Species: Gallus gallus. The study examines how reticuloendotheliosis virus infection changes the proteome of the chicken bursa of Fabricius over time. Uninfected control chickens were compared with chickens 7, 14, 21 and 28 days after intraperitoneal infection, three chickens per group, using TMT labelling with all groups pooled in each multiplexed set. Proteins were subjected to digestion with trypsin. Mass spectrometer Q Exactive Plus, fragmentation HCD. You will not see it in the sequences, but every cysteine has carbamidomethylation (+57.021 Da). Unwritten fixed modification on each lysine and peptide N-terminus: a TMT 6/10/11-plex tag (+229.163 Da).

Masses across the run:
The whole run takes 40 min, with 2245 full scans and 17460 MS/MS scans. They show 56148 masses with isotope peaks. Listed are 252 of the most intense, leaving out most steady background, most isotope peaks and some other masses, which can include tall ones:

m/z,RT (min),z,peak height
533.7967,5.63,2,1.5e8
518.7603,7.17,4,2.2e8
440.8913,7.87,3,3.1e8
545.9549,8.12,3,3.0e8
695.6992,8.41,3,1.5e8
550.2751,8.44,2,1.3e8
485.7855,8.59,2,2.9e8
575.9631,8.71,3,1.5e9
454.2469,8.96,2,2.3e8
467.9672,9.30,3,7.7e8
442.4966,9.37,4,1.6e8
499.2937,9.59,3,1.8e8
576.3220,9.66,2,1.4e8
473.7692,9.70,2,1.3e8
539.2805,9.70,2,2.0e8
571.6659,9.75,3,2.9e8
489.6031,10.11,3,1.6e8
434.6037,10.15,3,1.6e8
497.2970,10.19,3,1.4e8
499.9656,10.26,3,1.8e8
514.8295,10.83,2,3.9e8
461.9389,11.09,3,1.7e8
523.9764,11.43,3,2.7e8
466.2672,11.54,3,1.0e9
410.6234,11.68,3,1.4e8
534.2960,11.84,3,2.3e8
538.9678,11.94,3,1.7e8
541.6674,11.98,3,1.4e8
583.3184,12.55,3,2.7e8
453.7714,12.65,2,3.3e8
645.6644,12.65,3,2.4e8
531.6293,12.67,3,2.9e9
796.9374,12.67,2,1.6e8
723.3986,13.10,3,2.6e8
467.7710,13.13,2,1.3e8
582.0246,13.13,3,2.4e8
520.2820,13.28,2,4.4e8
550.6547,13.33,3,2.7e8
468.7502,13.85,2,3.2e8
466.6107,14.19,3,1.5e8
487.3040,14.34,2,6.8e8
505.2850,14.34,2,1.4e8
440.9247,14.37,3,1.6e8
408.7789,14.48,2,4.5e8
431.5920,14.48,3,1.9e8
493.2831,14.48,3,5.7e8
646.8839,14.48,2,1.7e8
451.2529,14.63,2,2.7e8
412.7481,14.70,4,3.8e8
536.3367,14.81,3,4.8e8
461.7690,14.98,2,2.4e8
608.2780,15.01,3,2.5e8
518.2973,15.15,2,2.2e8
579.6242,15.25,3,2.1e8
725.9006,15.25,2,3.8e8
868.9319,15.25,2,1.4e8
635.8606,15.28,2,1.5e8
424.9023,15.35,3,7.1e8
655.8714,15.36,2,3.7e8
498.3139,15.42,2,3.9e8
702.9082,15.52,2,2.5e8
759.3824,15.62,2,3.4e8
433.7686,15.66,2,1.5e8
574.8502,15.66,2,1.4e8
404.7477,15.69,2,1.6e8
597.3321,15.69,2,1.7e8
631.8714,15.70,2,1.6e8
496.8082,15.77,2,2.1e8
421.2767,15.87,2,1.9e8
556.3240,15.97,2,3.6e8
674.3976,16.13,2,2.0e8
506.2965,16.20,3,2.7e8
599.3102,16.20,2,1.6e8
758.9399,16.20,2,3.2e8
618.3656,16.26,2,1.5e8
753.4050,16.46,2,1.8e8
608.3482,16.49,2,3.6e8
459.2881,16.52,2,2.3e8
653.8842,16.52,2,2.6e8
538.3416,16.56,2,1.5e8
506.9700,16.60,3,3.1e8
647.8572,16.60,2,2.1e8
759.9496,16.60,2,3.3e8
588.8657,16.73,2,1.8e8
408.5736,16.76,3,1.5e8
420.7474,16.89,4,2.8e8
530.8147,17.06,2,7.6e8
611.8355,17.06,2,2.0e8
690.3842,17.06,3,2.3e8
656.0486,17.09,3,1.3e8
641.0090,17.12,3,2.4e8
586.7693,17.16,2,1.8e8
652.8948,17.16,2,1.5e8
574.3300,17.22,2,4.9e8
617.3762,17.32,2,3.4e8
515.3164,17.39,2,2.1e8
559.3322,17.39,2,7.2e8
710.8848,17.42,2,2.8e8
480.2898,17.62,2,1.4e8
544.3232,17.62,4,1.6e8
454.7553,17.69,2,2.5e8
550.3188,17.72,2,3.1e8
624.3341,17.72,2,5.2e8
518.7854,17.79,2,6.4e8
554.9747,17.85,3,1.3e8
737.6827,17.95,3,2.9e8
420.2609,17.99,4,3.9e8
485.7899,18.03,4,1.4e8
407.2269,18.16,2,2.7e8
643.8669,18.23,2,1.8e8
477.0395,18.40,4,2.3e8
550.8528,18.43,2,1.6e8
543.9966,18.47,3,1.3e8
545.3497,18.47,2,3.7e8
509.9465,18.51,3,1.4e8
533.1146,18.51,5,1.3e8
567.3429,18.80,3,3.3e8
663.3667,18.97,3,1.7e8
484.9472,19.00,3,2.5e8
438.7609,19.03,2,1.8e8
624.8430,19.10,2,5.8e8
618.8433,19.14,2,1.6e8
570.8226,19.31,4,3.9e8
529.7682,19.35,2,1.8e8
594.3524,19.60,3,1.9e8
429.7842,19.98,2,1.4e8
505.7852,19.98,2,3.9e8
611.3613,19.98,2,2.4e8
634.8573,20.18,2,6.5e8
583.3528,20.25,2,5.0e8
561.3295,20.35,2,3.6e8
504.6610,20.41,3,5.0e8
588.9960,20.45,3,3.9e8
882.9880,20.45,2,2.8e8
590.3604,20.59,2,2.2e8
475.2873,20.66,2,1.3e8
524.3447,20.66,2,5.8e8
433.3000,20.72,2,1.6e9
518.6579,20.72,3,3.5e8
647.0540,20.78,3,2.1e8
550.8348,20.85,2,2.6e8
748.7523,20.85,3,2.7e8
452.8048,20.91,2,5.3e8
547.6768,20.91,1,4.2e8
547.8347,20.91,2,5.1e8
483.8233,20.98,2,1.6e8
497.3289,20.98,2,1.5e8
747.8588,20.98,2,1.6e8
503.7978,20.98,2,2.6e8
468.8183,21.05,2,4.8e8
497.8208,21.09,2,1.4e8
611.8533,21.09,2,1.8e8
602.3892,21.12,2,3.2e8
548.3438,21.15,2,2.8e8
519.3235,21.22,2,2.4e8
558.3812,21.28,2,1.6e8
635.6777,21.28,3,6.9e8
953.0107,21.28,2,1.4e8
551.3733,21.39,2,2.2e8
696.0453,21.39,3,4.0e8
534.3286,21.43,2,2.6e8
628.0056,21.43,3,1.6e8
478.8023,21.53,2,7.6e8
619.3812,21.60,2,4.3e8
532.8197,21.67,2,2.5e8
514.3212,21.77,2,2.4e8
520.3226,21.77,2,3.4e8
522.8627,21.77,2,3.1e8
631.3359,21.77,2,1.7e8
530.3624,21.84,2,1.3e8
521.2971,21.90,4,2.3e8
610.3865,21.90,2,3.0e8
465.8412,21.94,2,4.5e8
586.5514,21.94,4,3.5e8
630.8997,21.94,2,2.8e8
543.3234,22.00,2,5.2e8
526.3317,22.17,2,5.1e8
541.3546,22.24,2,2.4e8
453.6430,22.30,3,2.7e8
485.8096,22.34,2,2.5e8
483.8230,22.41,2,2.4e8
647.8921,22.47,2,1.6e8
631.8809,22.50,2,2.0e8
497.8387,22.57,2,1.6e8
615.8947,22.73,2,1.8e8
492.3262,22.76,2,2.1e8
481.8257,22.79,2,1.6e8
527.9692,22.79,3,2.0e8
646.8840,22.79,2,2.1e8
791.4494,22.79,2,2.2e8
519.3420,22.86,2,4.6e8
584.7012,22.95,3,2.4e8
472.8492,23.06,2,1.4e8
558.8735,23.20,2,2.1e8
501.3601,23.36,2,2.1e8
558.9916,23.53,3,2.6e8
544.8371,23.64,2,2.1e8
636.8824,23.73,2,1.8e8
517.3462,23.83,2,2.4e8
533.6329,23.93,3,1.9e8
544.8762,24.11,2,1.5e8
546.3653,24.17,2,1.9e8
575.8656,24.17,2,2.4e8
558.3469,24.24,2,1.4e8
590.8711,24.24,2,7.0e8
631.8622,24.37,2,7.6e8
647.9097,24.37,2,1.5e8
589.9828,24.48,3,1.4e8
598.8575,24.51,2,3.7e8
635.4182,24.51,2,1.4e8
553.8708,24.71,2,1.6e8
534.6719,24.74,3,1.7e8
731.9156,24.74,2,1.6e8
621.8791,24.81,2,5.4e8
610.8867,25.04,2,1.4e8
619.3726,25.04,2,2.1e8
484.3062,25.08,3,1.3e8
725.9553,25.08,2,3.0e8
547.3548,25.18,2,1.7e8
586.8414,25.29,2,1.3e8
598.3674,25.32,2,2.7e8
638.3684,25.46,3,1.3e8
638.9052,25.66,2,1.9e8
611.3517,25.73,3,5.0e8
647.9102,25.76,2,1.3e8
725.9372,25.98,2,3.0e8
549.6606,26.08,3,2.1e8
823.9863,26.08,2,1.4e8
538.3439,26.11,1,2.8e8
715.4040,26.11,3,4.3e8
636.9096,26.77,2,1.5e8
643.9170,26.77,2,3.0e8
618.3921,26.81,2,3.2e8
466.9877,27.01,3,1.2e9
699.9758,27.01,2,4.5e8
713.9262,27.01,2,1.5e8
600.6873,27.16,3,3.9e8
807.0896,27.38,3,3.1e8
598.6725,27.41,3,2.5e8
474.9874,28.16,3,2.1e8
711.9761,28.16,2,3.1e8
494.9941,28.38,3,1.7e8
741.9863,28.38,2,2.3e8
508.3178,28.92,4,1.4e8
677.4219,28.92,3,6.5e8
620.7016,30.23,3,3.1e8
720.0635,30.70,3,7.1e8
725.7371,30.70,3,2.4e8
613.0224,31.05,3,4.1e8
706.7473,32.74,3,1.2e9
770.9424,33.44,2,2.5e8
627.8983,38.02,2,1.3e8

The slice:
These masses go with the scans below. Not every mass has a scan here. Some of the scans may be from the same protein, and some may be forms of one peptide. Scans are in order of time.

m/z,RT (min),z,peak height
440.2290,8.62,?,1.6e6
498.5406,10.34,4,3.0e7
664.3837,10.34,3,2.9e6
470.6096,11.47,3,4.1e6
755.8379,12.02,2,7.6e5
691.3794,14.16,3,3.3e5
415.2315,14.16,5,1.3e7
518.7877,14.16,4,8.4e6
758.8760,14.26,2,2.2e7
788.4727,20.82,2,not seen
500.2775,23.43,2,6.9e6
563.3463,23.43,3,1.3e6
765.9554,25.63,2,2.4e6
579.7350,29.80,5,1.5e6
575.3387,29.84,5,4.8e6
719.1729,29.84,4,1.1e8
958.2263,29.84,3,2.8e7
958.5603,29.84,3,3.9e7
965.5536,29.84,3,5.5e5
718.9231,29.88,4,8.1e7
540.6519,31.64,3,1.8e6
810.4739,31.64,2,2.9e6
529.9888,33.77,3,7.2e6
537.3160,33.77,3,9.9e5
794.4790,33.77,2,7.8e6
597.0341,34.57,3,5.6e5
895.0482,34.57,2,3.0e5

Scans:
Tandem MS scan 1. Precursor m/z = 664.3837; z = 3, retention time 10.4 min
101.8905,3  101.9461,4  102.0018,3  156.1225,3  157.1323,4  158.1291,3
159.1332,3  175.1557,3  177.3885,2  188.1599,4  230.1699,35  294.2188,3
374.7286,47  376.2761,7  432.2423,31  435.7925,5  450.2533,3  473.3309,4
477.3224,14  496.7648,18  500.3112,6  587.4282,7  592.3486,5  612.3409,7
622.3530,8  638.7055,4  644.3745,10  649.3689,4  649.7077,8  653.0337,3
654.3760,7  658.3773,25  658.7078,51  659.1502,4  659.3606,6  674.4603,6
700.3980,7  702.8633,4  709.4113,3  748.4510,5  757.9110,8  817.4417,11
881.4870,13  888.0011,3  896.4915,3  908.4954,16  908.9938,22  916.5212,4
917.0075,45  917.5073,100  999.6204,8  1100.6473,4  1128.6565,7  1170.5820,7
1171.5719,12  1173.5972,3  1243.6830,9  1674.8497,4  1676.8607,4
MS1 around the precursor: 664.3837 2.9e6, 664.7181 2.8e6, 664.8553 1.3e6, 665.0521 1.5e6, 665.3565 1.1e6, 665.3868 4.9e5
Candidate sequences:
* KSPVEEDRDTK	firm, 99%
From: Scaffold attachment factor B (SAFB, H9L022)
Fragment ions:
  658.7078 precursor-NH3^3
  374.7286 y4^2
  230.1699 cleaved tag
  432.2423 y5^2
  658.3773 precursor-H2O^3
  496.7648 y6^2
  477.3224 y2
  1243.6830 b7
  757.9110 b9^2
  622.3530 b7^2
  999.6204 b5
  376.2761 y1
  587.4282 b1
  1128.6565 b6
  700.3980 b8^2
  500.3112 b5^2
  674.4603 b2
  592.3486 y3
  748.4510 y4
  435.7925 b4^2
  702.8633 y10^2
  294.2188 b1^2

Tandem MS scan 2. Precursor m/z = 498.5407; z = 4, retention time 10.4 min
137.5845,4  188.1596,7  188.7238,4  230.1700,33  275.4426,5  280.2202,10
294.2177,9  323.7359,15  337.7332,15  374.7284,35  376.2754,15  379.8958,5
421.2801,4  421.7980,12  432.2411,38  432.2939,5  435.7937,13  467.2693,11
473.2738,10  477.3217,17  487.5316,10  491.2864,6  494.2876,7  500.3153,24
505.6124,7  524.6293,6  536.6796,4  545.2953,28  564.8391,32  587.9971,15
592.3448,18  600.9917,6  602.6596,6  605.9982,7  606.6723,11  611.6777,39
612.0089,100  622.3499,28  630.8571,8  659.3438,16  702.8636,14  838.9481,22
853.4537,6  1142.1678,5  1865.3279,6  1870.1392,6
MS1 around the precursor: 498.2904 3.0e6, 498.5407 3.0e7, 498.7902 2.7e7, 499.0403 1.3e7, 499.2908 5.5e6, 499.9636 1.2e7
The same neutral mass as scan 1, at another charge and at about the same time. Shared peaks include scan 1's b5^2, b7^2, y1, y2, y3, y4^2, y5^2 and y10^2.
Candidate sequences:
* KSPVEEDRDTK	firm, 99%
From: Scaffold attachment factor B (SAFB, H9L022)
Fragment ions:
  432.2411 y5^2
  374.7284 y4^2
  230.1700 cleaved tag
  564.8391 b6^2
  622.3499 b7^2
  500.3153 b5^2
  592.3448 y3
  477.3217 y2
  659.3438 y9^2
  337.7332 b2^2
  376.2754 y1
  702.8636 y10^2
  435.7937 b4^2
  467.2693 b8^3
  294.2177 b1^2
  505.6124 b9^3
  494.2876 precursor-NH3^4

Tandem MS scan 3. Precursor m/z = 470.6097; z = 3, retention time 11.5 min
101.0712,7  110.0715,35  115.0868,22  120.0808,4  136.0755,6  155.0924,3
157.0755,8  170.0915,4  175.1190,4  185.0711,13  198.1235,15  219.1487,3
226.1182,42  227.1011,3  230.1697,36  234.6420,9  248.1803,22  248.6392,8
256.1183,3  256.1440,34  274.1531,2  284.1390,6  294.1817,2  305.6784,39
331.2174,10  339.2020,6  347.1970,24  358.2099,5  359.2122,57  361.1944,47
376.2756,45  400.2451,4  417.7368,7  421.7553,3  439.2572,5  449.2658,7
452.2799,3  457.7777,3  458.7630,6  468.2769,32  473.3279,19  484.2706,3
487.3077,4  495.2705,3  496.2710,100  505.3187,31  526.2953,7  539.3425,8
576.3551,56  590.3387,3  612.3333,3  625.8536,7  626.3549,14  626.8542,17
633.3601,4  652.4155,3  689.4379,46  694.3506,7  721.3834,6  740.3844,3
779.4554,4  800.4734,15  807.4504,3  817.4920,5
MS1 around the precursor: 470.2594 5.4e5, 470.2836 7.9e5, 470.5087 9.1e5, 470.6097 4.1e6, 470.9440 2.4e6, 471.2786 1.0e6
Candidate sequences:
* EHPQLAEK	firm, 99%
From: Transport and golgi organization 6 homolog (TMCO7, A0A8V0XW65)
Fragment ions:
  496.2710 b2
  359.2122 b1
  576.3551 y3
  361.1944 b4^2
  689.4379 y4
  376.2756 y1
  226.1182 internal-PQ
  230.1697 cleaved tag
  110.0715 imm H
  468.2769 a2
  505.3187 y2
  800.4734 y5-NH3
  198.1235 internal-PQ-CO
  331.2174 a1
  248.6392 b2^2
  449.2658 y6-NH3^2
  417.7368 b5^2
  101.0712 imm Q
  339.2020 internal-PQL
  721.3834 b4
  817.4920 y5
  400.2451 y5-H2O^2
  487.3077 y2-H2O
  457.7777 y6^2

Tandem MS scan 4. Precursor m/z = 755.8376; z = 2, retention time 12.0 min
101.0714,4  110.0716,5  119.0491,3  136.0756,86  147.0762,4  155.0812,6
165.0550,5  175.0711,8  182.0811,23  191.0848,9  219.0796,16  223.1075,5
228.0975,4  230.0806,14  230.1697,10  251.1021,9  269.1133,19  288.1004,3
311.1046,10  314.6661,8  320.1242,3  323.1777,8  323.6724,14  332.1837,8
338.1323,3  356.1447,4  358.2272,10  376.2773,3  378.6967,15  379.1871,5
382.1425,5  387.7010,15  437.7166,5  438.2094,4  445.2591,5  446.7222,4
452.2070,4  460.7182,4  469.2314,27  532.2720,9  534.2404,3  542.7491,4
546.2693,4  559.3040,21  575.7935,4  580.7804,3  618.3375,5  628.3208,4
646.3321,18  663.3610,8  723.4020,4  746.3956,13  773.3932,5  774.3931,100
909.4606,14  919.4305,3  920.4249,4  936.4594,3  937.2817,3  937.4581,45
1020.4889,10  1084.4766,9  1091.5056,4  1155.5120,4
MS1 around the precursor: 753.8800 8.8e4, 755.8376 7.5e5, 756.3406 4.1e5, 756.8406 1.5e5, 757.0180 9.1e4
Candidate sequences:
* QSNSQYM[+15.9949]ASSY	firm, 99%
From: Ig lambda chain C region (P20763)
Fragment ions:
  774.3931 b5
  136.0756 imm Y
  937.4581 b6
  182.0811 y1
  559.3040 b3
  269.1133 y2
  646.3321 b4
  219.0796 internal-M[+15.9949]A
  909.4606 a6
  746.3956 a5
  1020.4889 b7-CH4SO
  230.1697 cleaved tag
  358.2272 b1
  311.1046 internal-YM[+15.9949]
  191.0848 internal-M[+15.9949]A-CO
  251.1021 y2-H2O
  1084.4766 b7
  175.0711 internal-SS
  382.1425 internal-YM[+15.9949]A
  618.3375 a4
  445.2591 b2
  147.0762 internal-SS-CO
  356.1447 y3
  920.4249 b6-NH3
  628.3208 b4-H2O
  101.0714 imm Q
  338.1323 y3-H2O

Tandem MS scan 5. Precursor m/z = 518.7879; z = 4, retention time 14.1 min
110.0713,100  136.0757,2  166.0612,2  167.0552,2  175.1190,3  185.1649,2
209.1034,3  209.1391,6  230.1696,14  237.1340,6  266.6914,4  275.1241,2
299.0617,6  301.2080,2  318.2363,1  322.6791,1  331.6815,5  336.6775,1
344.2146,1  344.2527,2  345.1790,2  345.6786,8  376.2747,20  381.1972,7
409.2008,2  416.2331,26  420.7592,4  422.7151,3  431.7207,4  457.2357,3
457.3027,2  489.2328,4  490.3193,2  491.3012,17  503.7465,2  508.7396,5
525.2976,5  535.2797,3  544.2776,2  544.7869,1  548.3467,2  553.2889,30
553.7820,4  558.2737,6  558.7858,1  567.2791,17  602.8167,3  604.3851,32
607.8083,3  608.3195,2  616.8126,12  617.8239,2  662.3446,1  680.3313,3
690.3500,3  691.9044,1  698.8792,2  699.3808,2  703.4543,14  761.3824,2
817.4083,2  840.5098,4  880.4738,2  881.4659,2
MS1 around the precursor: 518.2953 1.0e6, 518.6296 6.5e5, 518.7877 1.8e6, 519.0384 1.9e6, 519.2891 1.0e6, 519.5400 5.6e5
Candidate sequences:
* ADHHATN[+0.9840]GVVHVIDK	firm, 98%
From: Transforming growth factor-beta-induced protein ig-h3 (TGFBI, A0A8V0YG54)
Fragment ions:
  110.0713 imm H
  604.3851 y3
  553.2889 b3
  416.2331 b2
  376.2747 y1
  491.3012 y2
  567.2791 b9^2
  230.1696 cleaved tag
  703.4543 y4
  616.8126 b10^2
  345.6786 b4^2
  381.1972 b5^2
  209.1391 internal-VH-CO
  558.2737 b9-H2O^2
  237.1340 internal-VH
  508.7396 b8-H2O^2
  525.2976 a3
  420.7592 y5^2
  431.7207 b6^2
  840.5098 y5
  489.2328 b7^2
  422.7151 b6-H2O^2
  607.8083 b10-H2O^2
  690.3500 b4
  209.1034 internal-HA
  535.2797 b3-H2O
  275.1241 internal-HH
  761.3824 b5
  301.2080 b1
  336.6775 b4-H2O^2

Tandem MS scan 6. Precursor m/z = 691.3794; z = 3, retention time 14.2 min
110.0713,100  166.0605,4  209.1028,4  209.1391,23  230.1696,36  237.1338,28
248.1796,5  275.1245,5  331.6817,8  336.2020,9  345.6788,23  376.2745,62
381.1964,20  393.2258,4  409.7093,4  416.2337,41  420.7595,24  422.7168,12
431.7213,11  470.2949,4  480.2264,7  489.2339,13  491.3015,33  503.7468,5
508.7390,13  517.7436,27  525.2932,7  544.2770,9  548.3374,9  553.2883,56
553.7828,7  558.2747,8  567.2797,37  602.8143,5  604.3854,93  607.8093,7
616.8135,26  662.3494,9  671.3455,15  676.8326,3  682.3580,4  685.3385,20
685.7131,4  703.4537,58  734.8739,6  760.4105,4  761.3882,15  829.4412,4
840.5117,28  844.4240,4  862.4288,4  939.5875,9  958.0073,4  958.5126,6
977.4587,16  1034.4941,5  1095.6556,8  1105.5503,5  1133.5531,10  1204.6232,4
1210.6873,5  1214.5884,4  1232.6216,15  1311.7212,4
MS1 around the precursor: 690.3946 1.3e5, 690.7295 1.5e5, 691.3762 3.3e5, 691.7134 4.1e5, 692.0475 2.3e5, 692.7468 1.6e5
Same neutral mass as scan 5, at another charge and at about the same time. Shared peaks include that scan's b9^2, b10^2, y1, y2, y3, y4, y5 and y5^2.
Candidate sequences:
* ADHHATN[+0.9840]GVVHVIDK	firm, 99%
From: Transforming growth factor-beta-induced protein ig-h3 (TGFBI, A0A8V0YG54)
Fragment ions:
  110.0713 imm H
  604.3854 y3
  376.2745 y1
  703.4537 y4
  553.2883 b3
  416.2337 b2
  567.2797 b9^2
  230.1696 cleaved tag
  491.3015 y2
  237.1338 internal-VH
  840.5117 y5
  517.7436 b8^2
  616.8135 b10^2
  420.7595 y5^2
  209.1391 internal-VH-CO
  345.6788 b4^2
  381.1964 b5^2
  685.3385 b11^2
  977.4587 b7
  1232.6216 b10
  761.3882 b5
  508.7390 b8-H2O^2
  489.2339 b7^2
  422.7168 b6-H2O^2
  431.7213 b6^2
  1133.5531 b9
  939.5875 y6
  336.2020 internal-VVH
  548.3374 y8^2
  1095.6556 y8
  558.2747 b9-H2O^2
  525.2932 a3
  607.8093 b10-H2O^2
  480.2264 b7-H2O^2
  734.8739 b12^2
  1105.5503 a9
  1034.4941 b8
  1210.6873 y9
  275.1245 internal-HH
  862.4288 b6
  393.2258 internal-GVVH
  844.4240 b6-H2O
  685.7131 precursor-NH3^3
  1204.6232 a10
  209.1028 internal-HA
  470.2949 y6^2
  676.8326 b11-NH3^2

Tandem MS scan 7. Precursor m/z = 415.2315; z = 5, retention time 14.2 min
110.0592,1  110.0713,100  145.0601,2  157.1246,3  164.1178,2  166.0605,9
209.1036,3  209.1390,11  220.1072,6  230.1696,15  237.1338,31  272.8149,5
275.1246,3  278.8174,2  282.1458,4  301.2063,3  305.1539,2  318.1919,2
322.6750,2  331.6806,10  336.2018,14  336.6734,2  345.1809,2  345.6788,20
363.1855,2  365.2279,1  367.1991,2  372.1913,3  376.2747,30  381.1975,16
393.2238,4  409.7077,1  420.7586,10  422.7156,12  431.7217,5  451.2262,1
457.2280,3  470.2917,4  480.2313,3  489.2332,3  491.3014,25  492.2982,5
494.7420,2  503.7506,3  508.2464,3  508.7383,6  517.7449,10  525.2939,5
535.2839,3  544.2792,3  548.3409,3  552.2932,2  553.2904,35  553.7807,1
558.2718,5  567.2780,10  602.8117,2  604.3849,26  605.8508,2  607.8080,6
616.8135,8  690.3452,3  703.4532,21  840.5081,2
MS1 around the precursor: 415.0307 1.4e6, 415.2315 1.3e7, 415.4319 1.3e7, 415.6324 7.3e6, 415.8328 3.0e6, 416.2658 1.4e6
The same neutral mass as scan 5, in a different charge state and at about the same time. Recurring here: that scan's b9^2, b10^2, y1, y2, y3, y4, y5 and y5^2.
Candidate sequences:
* ADHHATN[+0.9840]GVVHVIDK	firm, 99%
From: Transforming growth factor-beta-induced protein ig-h3 (TGFBI, A0A8V0YG54)
Fragment ions:
  110.0713 imm H
  553.2904 b3
  237.1338 internal-VH
  376.2747 y1
  604.3849 y3
  491.3014 y2
  703.4532 y4
  345.6788 b4^2
  381.1975 b5^2
  230.1696 cleaved tag
  336.2018 internal-VVH
  422.7156 b6-H2O^2
  209.1390 internal-VH-CO
  420.7586 y5^2
  517.7449 b8^2
  567.2780 b9^2
  616.8135 b10^2
  508.7383 b8-H2O^2
  607.8080 b10-H2O^2
  558.2718 b9-H2O^2
  431.7217 b6^2
  525.2939 a3
  470.2917 y6^2
  393.2238 internal-GVVH
  209.1036 internal-HA
  489.2332 b7^2
  548.3409 y8^2
  457.2280 b11^3
  535.2839 b3-H2O
  480.2313 b7-H2O^2
  275.1246 internal-HH
  372.1913 b5-H2O^2
  301.2063 b1
  690.3452 b4
  840.5081 y5
  336.6734 b4-H2O^2
  605.8508 y9^2

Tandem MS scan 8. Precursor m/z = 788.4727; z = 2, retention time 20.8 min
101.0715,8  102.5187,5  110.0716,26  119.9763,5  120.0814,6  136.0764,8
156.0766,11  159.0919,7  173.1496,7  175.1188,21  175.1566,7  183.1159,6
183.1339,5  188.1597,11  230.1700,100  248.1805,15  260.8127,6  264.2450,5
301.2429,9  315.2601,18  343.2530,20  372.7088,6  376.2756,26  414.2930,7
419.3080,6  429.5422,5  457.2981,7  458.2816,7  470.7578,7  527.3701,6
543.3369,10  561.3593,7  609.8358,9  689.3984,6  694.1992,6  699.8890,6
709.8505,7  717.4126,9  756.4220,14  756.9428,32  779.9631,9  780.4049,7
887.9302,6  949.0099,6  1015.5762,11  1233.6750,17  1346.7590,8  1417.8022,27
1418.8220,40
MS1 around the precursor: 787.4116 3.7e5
Candidate sequences: unknown

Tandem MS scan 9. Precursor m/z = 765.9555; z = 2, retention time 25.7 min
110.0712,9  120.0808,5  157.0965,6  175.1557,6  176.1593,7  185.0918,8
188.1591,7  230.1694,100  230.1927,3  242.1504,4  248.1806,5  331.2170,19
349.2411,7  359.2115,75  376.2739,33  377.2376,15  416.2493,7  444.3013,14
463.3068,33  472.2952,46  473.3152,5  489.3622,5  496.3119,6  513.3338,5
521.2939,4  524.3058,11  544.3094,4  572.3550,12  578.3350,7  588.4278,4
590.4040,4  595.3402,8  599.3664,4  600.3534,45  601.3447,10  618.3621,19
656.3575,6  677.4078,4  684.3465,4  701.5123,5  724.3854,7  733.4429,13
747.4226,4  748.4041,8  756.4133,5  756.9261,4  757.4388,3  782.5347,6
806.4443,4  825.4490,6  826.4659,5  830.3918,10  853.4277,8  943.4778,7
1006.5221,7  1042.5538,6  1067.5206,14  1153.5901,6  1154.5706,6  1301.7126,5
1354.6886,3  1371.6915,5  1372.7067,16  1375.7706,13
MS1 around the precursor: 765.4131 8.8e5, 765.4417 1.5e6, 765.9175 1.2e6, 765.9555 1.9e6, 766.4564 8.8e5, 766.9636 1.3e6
Candidate sequences:
* WQGNDIVIK	good, 90%
From: Scaffold protein ILK (ILK, Q9DF58)
Fragment ions:
  230.1694 cleaved tag
  376.2739 y1
  830.3918 b5
  416.2493 b1
  943.4778 b6
  1042.5538 b7
  489.3622 y2
  701.5123 y4
  588.4278 y3
  544.3094 b2
  757.4388 precursor-NH3^2
Probably mixed in: FFAEEVDSK, charge 2, m/z 765.42; its peaks: y2 463.3068, b2 524.3058, y3 578.3350, b3 595.3402, y4 677.4078, b4 724.3854, y5 806.4443, b5 853.4277, y7 1006.5221, b7 1067.5206, y8 1153.5901

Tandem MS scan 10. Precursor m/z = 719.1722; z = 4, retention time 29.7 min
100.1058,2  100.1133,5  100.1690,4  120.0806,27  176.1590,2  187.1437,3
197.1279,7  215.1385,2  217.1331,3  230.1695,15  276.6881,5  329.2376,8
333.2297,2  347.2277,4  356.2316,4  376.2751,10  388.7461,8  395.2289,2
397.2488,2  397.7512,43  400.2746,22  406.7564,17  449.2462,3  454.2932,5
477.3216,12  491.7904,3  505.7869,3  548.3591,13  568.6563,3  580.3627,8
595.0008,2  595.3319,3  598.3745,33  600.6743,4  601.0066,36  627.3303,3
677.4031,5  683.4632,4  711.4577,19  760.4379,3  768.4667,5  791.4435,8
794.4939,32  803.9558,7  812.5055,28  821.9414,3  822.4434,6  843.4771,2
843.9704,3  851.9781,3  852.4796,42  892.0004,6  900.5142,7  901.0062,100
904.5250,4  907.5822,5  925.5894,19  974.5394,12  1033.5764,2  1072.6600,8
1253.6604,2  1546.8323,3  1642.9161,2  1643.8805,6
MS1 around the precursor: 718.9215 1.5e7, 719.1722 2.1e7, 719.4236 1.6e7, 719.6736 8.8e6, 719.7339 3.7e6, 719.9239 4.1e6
Candidate sequences:
* VAPTITLFPPSKEELNEATK as its M+1 isotope	firm, 99%
From: Ig lambda chain C region (P20763)
Fragment ions:
  901.0062 y12^2
  852.4796 y11^2
  601.0066 y12^3
  598.3745 b4
  794.4939 b6-H2O
  812.5055 b6
  120.0806 imm F
  400.2746 b2
  925.5894 b7
  711.4577 b5
  230.1695 cleaved tag
  548.3591 y3
  974.5394 y13^2
  477.3216 y2
  376.2751 y1
  1072.6600 b8
  791.4435 y5
  580.3627 b4-H2O
  329.2376 b1
  197.1279 internal-TI-H2O
  803.9558 y10^2
  892.0004 y12-H2O^2
  677.4031 y4
  907.5822 b7-H2O
  683.4632 a5
  904.5250 y6
  187.1437 internal-TI-CO
  568.6563 y11^3
  843.9704 y11-NH3^2
  760.4379 y9^2
  215.1385 internal-TI
  1033.5764 y7
  843.4771 y11-H2O^2

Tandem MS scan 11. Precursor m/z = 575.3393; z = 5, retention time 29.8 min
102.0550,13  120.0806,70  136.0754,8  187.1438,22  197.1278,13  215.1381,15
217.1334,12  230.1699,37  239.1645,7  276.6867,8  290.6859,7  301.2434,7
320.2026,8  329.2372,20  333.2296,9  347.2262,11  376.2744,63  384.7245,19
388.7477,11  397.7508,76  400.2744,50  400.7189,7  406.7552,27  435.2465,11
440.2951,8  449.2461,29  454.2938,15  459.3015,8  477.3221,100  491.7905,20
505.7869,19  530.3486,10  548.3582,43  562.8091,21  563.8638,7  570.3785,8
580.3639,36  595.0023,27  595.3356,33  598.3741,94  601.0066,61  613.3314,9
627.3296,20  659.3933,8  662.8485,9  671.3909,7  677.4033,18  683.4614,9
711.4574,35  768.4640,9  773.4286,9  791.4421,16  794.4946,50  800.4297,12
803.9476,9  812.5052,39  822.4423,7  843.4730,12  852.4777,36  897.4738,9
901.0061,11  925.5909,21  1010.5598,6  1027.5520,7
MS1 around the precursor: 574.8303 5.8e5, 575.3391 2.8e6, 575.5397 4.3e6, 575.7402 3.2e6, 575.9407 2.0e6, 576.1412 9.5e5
Candidate sequences:
* VAPTITLFPPSKEELNEATK	firm, 99%
From: Ig lambda chain C region (P20763)
Fragment ions:
  477.3221 y2
  598.3741 b4
  120.0806 imm F
  376.2744 y1
  601.0066 y12^3
  400.2744 b2
  794.4946 b6-H2O
  548.3582 y3
  812.5052 b6
  230.1699 cleaved tag
  580.3639 b4-H2O
  852.4777 y11^2
  711.4574 b5
  187.1438 internal-TI-CO
  925.5909 b7
  329.2372 b1
  677.4033 y4
  791.4421 y5
  215.1381 internal-TI
  102.0550 imm E
  197.1278 internal-TI-H2O
  800.4297 internal-PSKEE
  843.4730 y11-H2O^2
  901.0061 y12^2
  530.3486 y3-H2O
  773.4286 y5-H2O
  683.4614 a5
  803.9476 y10^2
  659.3933 y4-H2O
  570.3785 a4
  671.3909 internal-PSKE
  239.1645 y2^2
  301.2434 a1

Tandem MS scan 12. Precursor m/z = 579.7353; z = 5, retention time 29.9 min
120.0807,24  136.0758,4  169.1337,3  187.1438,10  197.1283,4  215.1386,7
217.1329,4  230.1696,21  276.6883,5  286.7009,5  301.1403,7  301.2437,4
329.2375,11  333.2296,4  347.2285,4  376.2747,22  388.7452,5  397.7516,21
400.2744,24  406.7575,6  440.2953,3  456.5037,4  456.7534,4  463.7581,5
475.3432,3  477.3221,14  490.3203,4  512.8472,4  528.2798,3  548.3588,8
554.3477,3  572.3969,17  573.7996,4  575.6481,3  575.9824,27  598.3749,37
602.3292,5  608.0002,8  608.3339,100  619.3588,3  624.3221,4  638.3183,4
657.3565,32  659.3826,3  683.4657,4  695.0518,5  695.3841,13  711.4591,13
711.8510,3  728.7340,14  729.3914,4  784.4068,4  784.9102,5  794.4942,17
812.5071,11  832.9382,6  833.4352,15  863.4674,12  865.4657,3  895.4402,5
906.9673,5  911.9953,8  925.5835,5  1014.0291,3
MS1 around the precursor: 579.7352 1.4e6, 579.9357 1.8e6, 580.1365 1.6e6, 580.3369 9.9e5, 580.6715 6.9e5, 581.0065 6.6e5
Compared with scan 11, this peptide measures about 21.98 Da heavier. The peaks in common include scan 11's b2, b4, b5, b6, b7, y1, y2 and y3. Shifted by that mass, divided by the ion's charge: scan 11's y11^2 to 863.4674, y12^2 to 911.9953, y12^3 to 608.3339.
Candidate sequences:
* VAPTITLFPPSKEELNEATK + a sodium ion in place of a proton (+21.982 Da) (site open)	good, 90%
From: Ig lambda chain C region (P20763)
Fragment ions:
  608.3339 y12^3
  598.3749 b4
  657.3565 y13^3
  575.9824 y11^3
  400.2744 b2
  120.0807 imm F
  376.2747 y1
  230.1696 cleaved tag
  794.4942 b6-H2O
  728.7340 y15^3
  477.3221 y2
  711.4591 b5
  695.3841 y14^3 iso1
  863.4674 y11^2
  812.5071 b6
  329.2375 b1
  187.1438 internal-TI-CO
  548.3588 y3
  911.9953 y12^2
  215.1386 internal-TI
  695.0518 y14^3
  463.7581 y6^2
  925.5835 b7
  683.4657 a5
  301.2437 a1
  197.1283 internal-TI-H2O
  528.2798 y7^2

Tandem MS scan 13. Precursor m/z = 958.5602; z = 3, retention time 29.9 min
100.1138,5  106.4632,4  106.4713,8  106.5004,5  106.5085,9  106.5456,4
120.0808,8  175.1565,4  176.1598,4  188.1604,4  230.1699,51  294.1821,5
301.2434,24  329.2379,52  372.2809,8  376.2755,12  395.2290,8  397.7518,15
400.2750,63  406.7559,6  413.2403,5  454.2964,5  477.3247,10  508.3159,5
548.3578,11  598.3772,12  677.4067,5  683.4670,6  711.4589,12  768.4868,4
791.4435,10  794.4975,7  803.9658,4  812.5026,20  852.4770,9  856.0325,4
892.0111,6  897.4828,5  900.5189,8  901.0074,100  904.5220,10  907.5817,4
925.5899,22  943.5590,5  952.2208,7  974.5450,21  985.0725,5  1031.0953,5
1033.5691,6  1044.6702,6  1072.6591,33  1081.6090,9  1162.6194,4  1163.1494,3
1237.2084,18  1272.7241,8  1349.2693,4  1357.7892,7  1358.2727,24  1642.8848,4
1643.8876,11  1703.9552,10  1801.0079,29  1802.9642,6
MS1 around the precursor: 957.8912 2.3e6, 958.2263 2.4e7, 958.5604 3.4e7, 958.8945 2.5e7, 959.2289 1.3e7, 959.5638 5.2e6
Candidate sequences:
* VAPTITLFPPSKEELNEATK as its M+1 isotope	firm, 99%
From: Ig lambda chain C region (P20763)
Fragment ions:
  901.0074 y12^2
  400.2750 b2
  329.2379 b1
  230.1699 cleaved tag
  1072.6591 b8
  1801.0079 y12
  301.2434 a1
  925.5899 b7
  974.5450 y13^2
  812.5026 b6
  1237.2084 y18^2
  598.3772 b4
  711.4589 b5
  376.2755 y1
  548.3578 y3
  791.4435 y5
  1703.9552 y11
  477.3247 y2
  904.5220 y6
  852.4770 y11^2
  1081.6090 y15^2
  372.2809 a2
  1272.7241 y19^2
  120.0808 imm F
  952.2208 precursor-H2O^3
  794.4975 b6-H2O
  683.4670 a5
  1033.5691 y7
  892.0111 y12-H2O^2
  1044.6702 a8
  1031.0953 y14^2
  677.4067 y4
  413.2403 internal-PTIT
  985.0725 b14^2
  897.4828 internal-PPSKEE
  907.5817 b7-H2O
  1162.6194 y8
  856.0325 b12^2
  803.9658 y10^2
  1163.1494 b17^2

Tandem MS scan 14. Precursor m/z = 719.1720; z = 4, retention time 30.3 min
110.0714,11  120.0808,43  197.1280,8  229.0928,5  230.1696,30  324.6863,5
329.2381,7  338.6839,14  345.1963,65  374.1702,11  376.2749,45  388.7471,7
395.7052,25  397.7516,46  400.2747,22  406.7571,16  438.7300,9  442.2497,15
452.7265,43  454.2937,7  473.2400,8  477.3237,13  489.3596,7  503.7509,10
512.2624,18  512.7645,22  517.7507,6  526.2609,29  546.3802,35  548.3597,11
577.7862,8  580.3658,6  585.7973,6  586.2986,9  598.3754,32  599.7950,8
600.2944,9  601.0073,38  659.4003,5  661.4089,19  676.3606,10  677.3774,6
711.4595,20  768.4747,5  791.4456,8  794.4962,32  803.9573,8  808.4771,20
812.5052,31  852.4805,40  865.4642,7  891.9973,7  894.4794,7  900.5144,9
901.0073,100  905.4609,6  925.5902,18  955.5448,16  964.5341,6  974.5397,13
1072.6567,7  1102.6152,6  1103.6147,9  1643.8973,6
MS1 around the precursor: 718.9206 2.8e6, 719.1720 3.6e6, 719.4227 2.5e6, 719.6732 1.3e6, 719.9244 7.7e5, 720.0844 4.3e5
Candidate sequences:
* VAPTITLFPPSKEELNEATK as its M+1 isotope	firm, 99%
From: Ig lambda chain C region (P20763)
Fragment ions:
  901.0073 y12^2
  376.2749 y1
  120.0808 imm F
  852.4805 y11^2
  601.0073 y12^3
  794.4962 b6-H2O
  598.3754 b4
  812.5052 b6
  230.1696 cleaved tag
  400.2747 b2
  711.4595 b5
  925.5902 b7
  974.5397 y13^2
  477.3237 y2
  548.3597 y3
  791.4456 y5
  803.9573 y10^2
  1072.6567 b8
  329.2381 b1
  891.9973 y12-H2O^2
  580.3658 b4-H2O

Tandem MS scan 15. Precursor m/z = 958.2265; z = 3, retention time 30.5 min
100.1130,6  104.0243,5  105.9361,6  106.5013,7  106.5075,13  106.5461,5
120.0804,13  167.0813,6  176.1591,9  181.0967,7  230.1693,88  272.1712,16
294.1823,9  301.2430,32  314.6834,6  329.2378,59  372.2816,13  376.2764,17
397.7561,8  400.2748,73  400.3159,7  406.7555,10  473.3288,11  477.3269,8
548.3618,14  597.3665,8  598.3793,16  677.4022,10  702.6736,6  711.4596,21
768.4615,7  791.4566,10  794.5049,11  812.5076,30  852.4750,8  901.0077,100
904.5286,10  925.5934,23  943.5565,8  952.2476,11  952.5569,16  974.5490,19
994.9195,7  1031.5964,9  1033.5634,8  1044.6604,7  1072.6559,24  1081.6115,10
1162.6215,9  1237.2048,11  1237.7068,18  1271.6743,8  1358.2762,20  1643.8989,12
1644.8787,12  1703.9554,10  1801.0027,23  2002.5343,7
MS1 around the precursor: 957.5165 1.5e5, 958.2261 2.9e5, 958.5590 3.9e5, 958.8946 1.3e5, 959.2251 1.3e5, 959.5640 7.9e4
Same neutral mass as scan 11, at another charge. Shared peaks include that scan's b7, y1, y2, y3, y4, y5, y11^2 and y12^2.
Candidate sequences:
* VAPTITLFPPSKEELNEATK	firm, 99%
From: Ig lambda chain C region (P20763)
Fragment ions:
  901.0077 y12^2
  230.1693 cleaved tag
  400.2748 b2
  329.2378 b1
  301.2430 a1
  812.5076 b6
  1072.6559 b8
  925.5934 b7
  1801.0027 y12
  711.4596 b5
  974.5490 y13^2
  1237.7068 y18^2 iso1
  376.2764 y1
  598.3793 b4
  952.5569 precursor-NH3^3
  548.3618 y3
  372.2816 a2
  120.0804 imm F
  794.5049 b6-H2O
  1237.2048 y18^2
  1703.9554 y11
  1081.6115 y15^2
  677.4022 y4
  791.4566 y5
  904.5286 y6
  1162.6215 y8
  852.4750 y11^2
  1033.5634 y7
  477.3269 y2
  1044.6604 a8

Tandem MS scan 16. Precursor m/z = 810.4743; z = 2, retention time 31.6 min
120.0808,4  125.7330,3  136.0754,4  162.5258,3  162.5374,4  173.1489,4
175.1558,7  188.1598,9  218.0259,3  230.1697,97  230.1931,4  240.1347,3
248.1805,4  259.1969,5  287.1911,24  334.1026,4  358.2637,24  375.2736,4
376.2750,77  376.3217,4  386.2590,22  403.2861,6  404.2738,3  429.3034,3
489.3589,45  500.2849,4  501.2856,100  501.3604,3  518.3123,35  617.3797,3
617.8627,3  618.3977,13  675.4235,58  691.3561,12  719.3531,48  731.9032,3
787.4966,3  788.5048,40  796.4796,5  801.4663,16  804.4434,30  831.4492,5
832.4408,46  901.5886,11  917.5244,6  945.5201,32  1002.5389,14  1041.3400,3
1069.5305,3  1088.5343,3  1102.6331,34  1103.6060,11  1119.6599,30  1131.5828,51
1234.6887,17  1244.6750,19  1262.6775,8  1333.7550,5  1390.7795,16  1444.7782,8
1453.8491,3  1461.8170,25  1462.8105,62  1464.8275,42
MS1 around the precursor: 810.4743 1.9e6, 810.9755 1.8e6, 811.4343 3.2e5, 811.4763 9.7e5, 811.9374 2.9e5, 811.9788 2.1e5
Candidate sequences:
* GVDW[+31.9898]ILGEIK	good, 90%
From: NADH dehydrogenase [ubiquinone] flavoprotein 1, mitochondrial (NDUFV1, Q5ZHS2)
Fragment ions:
  501.2856 b3
  230.1697 cleaved tag
  376.2750 y1
  675.4235 y4
  1131.5828 b8
  719.3531 b4
  832.4408 b5
  489.3589 y2
  788.5048 y5
  1102.6331 y7-NH3
  945.5201 b6
  804.4434 a5
  1119.6599 y7
  287.1911 b1
  358.2637 a2
  386.2590 b2
  1244.6750 b9
  1234.6887 y8
  801.4663 precursor-H2O^2
  1002.5389 b7
  618.3977 y3
  691.3561 a4
  901.5886 y6
  917.5244 a6
  1333.7550 y9
  259.1969 a1
  334.1026 internal-DW[+31.9898]

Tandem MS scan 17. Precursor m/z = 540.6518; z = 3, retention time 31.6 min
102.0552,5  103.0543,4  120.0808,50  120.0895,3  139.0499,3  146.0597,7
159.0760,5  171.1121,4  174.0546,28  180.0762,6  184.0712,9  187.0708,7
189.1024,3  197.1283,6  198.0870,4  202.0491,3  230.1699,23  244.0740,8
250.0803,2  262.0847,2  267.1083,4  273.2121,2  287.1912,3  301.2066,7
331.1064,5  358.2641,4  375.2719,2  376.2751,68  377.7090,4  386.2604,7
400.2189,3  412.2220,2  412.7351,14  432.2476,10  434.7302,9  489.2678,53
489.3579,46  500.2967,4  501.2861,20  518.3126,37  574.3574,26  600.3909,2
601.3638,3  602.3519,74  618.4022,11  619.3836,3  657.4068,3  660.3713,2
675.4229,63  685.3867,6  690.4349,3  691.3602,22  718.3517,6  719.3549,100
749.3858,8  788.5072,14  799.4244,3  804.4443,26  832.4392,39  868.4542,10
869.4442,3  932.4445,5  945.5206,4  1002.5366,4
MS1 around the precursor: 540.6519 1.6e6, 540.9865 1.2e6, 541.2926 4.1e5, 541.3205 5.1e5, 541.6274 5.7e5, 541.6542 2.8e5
The same neutral mass as scan 16, in a different charge state and at about the same time. Recurring here: that scan's b5, b6, b7, y1, y2, y3, y4 and y5.
Candidate sequences:
* GVDW[+31.9898]ILGEIK	good, 90%
From: NADH dehydrogenase [ubiquinone] flavoprotein 1, mitochondrial (NDUFV1, Q5ZHS2)
Fragment ions:
  719.3549 b4
  376.2751 y1
  675.4229 y4
  489.3579 y2
  832.4392 b5
  804.4443 a5
  230.1699 cleaved tag
  691.3602 a4
  501.2861 b3
  788.5072 y5
  618.4022 y3
  386.2604 b2
  187.0708 internal-GE
  102.0552 imm E
  159.0760 internal-GE-CO
  945.5206 b6
  171.1121 internal-LG
  358.2641 a2
  1002.5366 b7
  657.4068 y4-H2O
  287.1912 b1
  600.3909 y3-H2O

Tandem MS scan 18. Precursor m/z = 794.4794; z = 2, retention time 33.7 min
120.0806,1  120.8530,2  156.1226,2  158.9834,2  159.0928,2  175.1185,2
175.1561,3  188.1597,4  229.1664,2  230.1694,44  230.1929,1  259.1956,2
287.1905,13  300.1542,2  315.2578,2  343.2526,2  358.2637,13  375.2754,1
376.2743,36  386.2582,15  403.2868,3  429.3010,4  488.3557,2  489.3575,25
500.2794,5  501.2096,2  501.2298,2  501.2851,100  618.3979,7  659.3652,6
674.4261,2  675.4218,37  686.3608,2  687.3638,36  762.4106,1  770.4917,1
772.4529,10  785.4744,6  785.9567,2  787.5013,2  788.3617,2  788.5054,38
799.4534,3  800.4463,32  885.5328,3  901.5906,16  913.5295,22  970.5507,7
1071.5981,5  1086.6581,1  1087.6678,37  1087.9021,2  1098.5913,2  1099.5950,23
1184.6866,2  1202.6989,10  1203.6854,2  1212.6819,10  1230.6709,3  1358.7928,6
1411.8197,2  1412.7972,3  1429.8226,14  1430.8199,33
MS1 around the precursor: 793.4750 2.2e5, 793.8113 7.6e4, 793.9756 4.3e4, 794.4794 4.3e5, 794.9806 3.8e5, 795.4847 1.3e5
Relative to scan 17, the neutral mass is about 31.99 Da lighter. Shared peaks include scan 17's b1, b2, b3, y1, y2, y3, y4 and y5. Shifted by that mass: that scan's b4 to 687.3638, b5 to 800.4463, b6 to 913.5295, b7 to 970.5507.
Candidate sequences:
* GVDWILGEIK	firm, 99%
From: NADH dehydrogenase [ubiquinone] flavoprotein 1, mitochondrial (NDUFV1, Q5ZHS2)
Fragment ions:
  501.2851 b3
  230.1694 cleaved tag
  788.5054 y5
  675.4218 y4
  1087.6678 y7
  376.2743 y1
  687.3638 b4
  800.4463 b5
  489.3575 y2
  1099.5950 b8
  913.5295 b6
  901.5906 y6
  386.2582 b2
  287.1905 b1
  358.2637 a2
  1202.6989 y8
  1212.6819 b9
  772.4529 a5
  970.5507 b7
  618.3979 y3
  659.3652 a4
  785.4744 precursor-H2O^2
  1071.5981 a8
  885.5328 a6
  159.0928 imm W
  1184.6866 y8-H2O
  259.1956 a1
  300.1542 internal-LGE
  785.9567 precursor-NH3^2
  770.4917 y5-H2O

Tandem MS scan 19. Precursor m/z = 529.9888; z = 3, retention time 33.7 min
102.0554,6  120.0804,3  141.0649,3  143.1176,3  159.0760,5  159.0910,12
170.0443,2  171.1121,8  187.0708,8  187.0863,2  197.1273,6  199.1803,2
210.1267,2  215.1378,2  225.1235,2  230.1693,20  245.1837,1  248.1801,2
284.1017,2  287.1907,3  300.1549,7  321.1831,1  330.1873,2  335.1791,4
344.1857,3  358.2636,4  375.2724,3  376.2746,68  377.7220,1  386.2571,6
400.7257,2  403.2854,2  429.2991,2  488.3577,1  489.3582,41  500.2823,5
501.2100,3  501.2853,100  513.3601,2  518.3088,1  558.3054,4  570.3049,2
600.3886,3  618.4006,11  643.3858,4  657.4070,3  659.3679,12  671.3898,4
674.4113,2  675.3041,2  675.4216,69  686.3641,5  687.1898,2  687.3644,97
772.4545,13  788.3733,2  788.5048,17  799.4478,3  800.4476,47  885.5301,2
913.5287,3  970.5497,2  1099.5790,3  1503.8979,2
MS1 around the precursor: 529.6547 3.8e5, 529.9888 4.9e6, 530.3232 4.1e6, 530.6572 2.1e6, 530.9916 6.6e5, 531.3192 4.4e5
Same neutral mass as scan 18, in a different charge state and at about the same time. Shared peaks include that scan's b5, b6, b7, y1, y2, y3, y4 and y5.
Candidate sequences:
* GVDWILGEIK	firm, 99%
From: NADH dehydrogenase [ubiquinone] flavoprotein 1, mitochondrial (NDUFV1, Q5ZHS2)
Fragment ions:
  501.2853 b3
  687.3644 b4
  675.4216 y4
  376.2746 y1
  800.4476 b5
  489.3582 y2
  230.1693 cleaved tag
  788.5048 y5
  772.4545 a5
  159.0910 imm W
  659.3679 a4
  618.4006 y3
  187.0708 internal-GE
  171.1121 internal-LG
  300.1549 internal-LGE
  386.2571 b2
  102.0554 imm E
  159.0760 internal-GE-CO
  358.2636 a2
  287.1907 b1
  657.4070 y4-H2O
  600.3886 y3-H2O
  913.5287 b6
  143.1176 internal-LG-CO
  970.5497 b7
  245.1837 y2^2

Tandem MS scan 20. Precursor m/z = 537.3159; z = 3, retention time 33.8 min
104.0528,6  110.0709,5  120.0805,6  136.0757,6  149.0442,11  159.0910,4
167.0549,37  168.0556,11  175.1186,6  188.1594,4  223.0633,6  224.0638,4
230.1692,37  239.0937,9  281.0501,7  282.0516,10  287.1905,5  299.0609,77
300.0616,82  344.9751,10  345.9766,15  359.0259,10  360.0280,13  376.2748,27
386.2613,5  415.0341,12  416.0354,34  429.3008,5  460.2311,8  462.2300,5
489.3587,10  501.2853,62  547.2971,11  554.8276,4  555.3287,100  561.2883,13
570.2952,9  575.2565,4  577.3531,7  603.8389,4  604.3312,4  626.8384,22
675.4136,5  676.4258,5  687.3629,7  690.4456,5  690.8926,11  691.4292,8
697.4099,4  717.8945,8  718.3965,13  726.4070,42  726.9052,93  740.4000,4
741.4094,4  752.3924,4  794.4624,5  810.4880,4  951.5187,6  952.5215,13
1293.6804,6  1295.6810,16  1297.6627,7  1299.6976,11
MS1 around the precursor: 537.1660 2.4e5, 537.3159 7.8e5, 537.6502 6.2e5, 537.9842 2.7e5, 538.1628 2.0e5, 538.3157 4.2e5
Relative to scan 19, this peptide measures about 21.98 Da heavier. Recurring here: scan 19's b1, b2, b3, b4, y1 and y2. Moved by the same mass: that scan's y4 to 697.4099, y5 to 810.4880.
Candidate sequences:
* GVDWILGEIK and a sodium ion in place of a proton (+21.982 Da), position not fixed by the fragments	good, 90%
From: NADH dehydrogenase [ubiquinone] flavoprotein 1, mitochondrial (NDUFV1, Q5ZHS2)
Fragment ions:
  555.3287 y7^2
  501.2853 b3
  230.1692 cleaved tag
  376.2748 y1
  489.3587 y2
  687.3629 b4
  386.2613 b2
  287.1905 b1
  603.8389 y8-H2O^2
  159.0910 imm W
  697.4099 y4
  810.4880 y5
  604.3312 y8-NH3^2

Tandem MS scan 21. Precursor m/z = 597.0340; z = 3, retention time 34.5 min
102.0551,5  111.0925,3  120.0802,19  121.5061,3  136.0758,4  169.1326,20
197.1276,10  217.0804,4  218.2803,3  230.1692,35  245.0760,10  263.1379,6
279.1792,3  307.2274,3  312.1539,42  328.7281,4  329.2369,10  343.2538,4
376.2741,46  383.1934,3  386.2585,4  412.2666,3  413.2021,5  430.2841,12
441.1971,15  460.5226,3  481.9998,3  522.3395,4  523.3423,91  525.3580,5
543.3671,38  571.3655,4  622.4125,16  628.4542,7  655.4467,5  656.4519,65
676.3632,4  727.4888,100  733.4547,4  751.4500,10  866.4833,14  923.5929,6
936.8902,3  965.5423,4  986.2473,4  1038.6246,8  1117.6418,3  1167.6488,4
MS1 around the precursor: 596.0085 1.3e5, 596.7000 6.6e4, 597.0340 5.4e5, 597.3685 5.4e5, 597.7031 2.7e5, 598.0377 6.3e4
Candidate sequences:
* VTLLAPVN[+0.9840]EVFK	firm, 99%
From: Transforming growth factor-beta-induced protein ig-h3 (TGFBI, A0A8V0YG54)
Fragment ions:
  727.4888 b5
  523.3423 y2
  656.4519 b4
  376.2741 y1
  312.1539 internal-PVN[+0.9840]
  543.3671 b3
  230.1692 cleaved tag
  169.1326 internal-PV-CO
  120.0802 imm F
  622.4125 y3
  441.1971 internal-PVN[+0.9840]E
  866.4833 y5
  430.2841 b2
  751.4500 y4
  329.2369 b1
  197.1276 internal-PV
  245.0760 internal-N[+0.9840]E
  628.4542 a4
  102.0551 imm E
  525.3580 b3-H2O
  965.5423 y6
  217.0804 internal-N[+0.9840]E-CO
  383.1934 internal-APVN[+0.9840]

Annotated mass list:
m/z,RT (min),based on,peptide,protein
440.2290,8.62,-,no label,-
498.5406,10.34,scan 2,KSPVEEDRDTK,SAFB
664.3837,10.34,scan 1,KSPVEEDRDTK,SAFB
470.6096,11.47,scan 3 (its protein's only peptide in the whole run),EHPQLAEK,TMCO7 (rests on one peptide)
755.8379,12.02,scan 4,QSNSQYM[+15.9949]ASSY,Ig lambda chain C region (P20763)
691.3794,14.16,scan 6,ADHHATN[+0.9840]GVVHVIDK,TGFBI
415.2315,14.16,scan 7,ADHHATN[+0.9840]GVVHVIDK,TGFBI
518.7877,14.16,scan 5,ADHHATN[+0.9840]GVVHVIDK,TGFBI
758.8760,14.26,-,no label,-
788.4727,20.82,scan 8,no label,-
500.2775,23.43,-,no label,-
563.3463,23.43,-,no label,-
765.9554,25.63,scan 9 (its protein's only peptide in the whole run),WQGNDIVIK,ILK (rests on one peptide)
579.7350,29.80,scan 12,"VAPTITLFPPSKEELNEATK and a sodium ion in place of a proton (+21.982 Da), position not fixed by the fragments",Ig lambda chain C region (P20763)
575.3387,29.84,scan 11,VAPTITLFPPSKEELNEATK,Ig lambda chain C region (P20763)
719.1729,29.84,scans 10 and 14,VAPTITLFPPSKEELNEATK as its M+1 isotope,Ig lambda chain C region (P20763)
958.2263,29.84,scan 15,VAPTITLFPPSKEELNEATK,Ig lambda chain C region (P20763)
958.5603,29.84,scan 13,VAPTITLFPPSKEELNEATK as its M+1 isotope,Ig lambda chain C region (P20763)
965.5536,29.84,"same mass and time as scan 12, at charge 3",VAPTITLFPPSKEELNEATK + a sodium ion in place of a proton (+21.982 Da) (site open),Ig lambda chain C region (P20763)
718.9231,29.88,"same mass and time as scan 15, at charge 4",VAPTITLFPPSKEELNEATK,Ig lambda chain C region (P20763)
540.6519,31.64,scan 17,GVDW[+31.9898]ILGEIK,NDUFV1
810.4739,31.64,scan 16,GVDW[+31.9898]ILGEIK,NDUFV1
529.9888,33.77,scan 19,GVDWILGEIK,NDUFV1
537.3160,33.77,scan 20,"GVDWILGEIK, carrying a sodium ion in place of a proton (+21.982 Da) at an undetermined site",NDUFV1
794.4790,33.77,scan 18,GVDWILGEIK,NDUFV1
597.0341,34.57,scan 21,VTLLAPVN[+0.9840]EVFK,TGFBI
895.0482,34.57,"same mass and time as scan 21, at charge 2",VTLLAPVN[+0.9840]EVFK,TGFBI

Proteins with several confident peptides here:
- Scans 4, 10, 11, 12, 13, 14 and 15: 2 peptides of Ig lambda chain C region (P20763). These scans cover residues 4-23 and 59-69 of its 103 residues.
- Scans 5, 6, 7 and 21: 2 peptides of Transforming growth factor-beta-induced protein ig-h3 (TGFBI, A0A8V0YG54). These scans cover residues 232-246 and 422-433 of its 700 residues.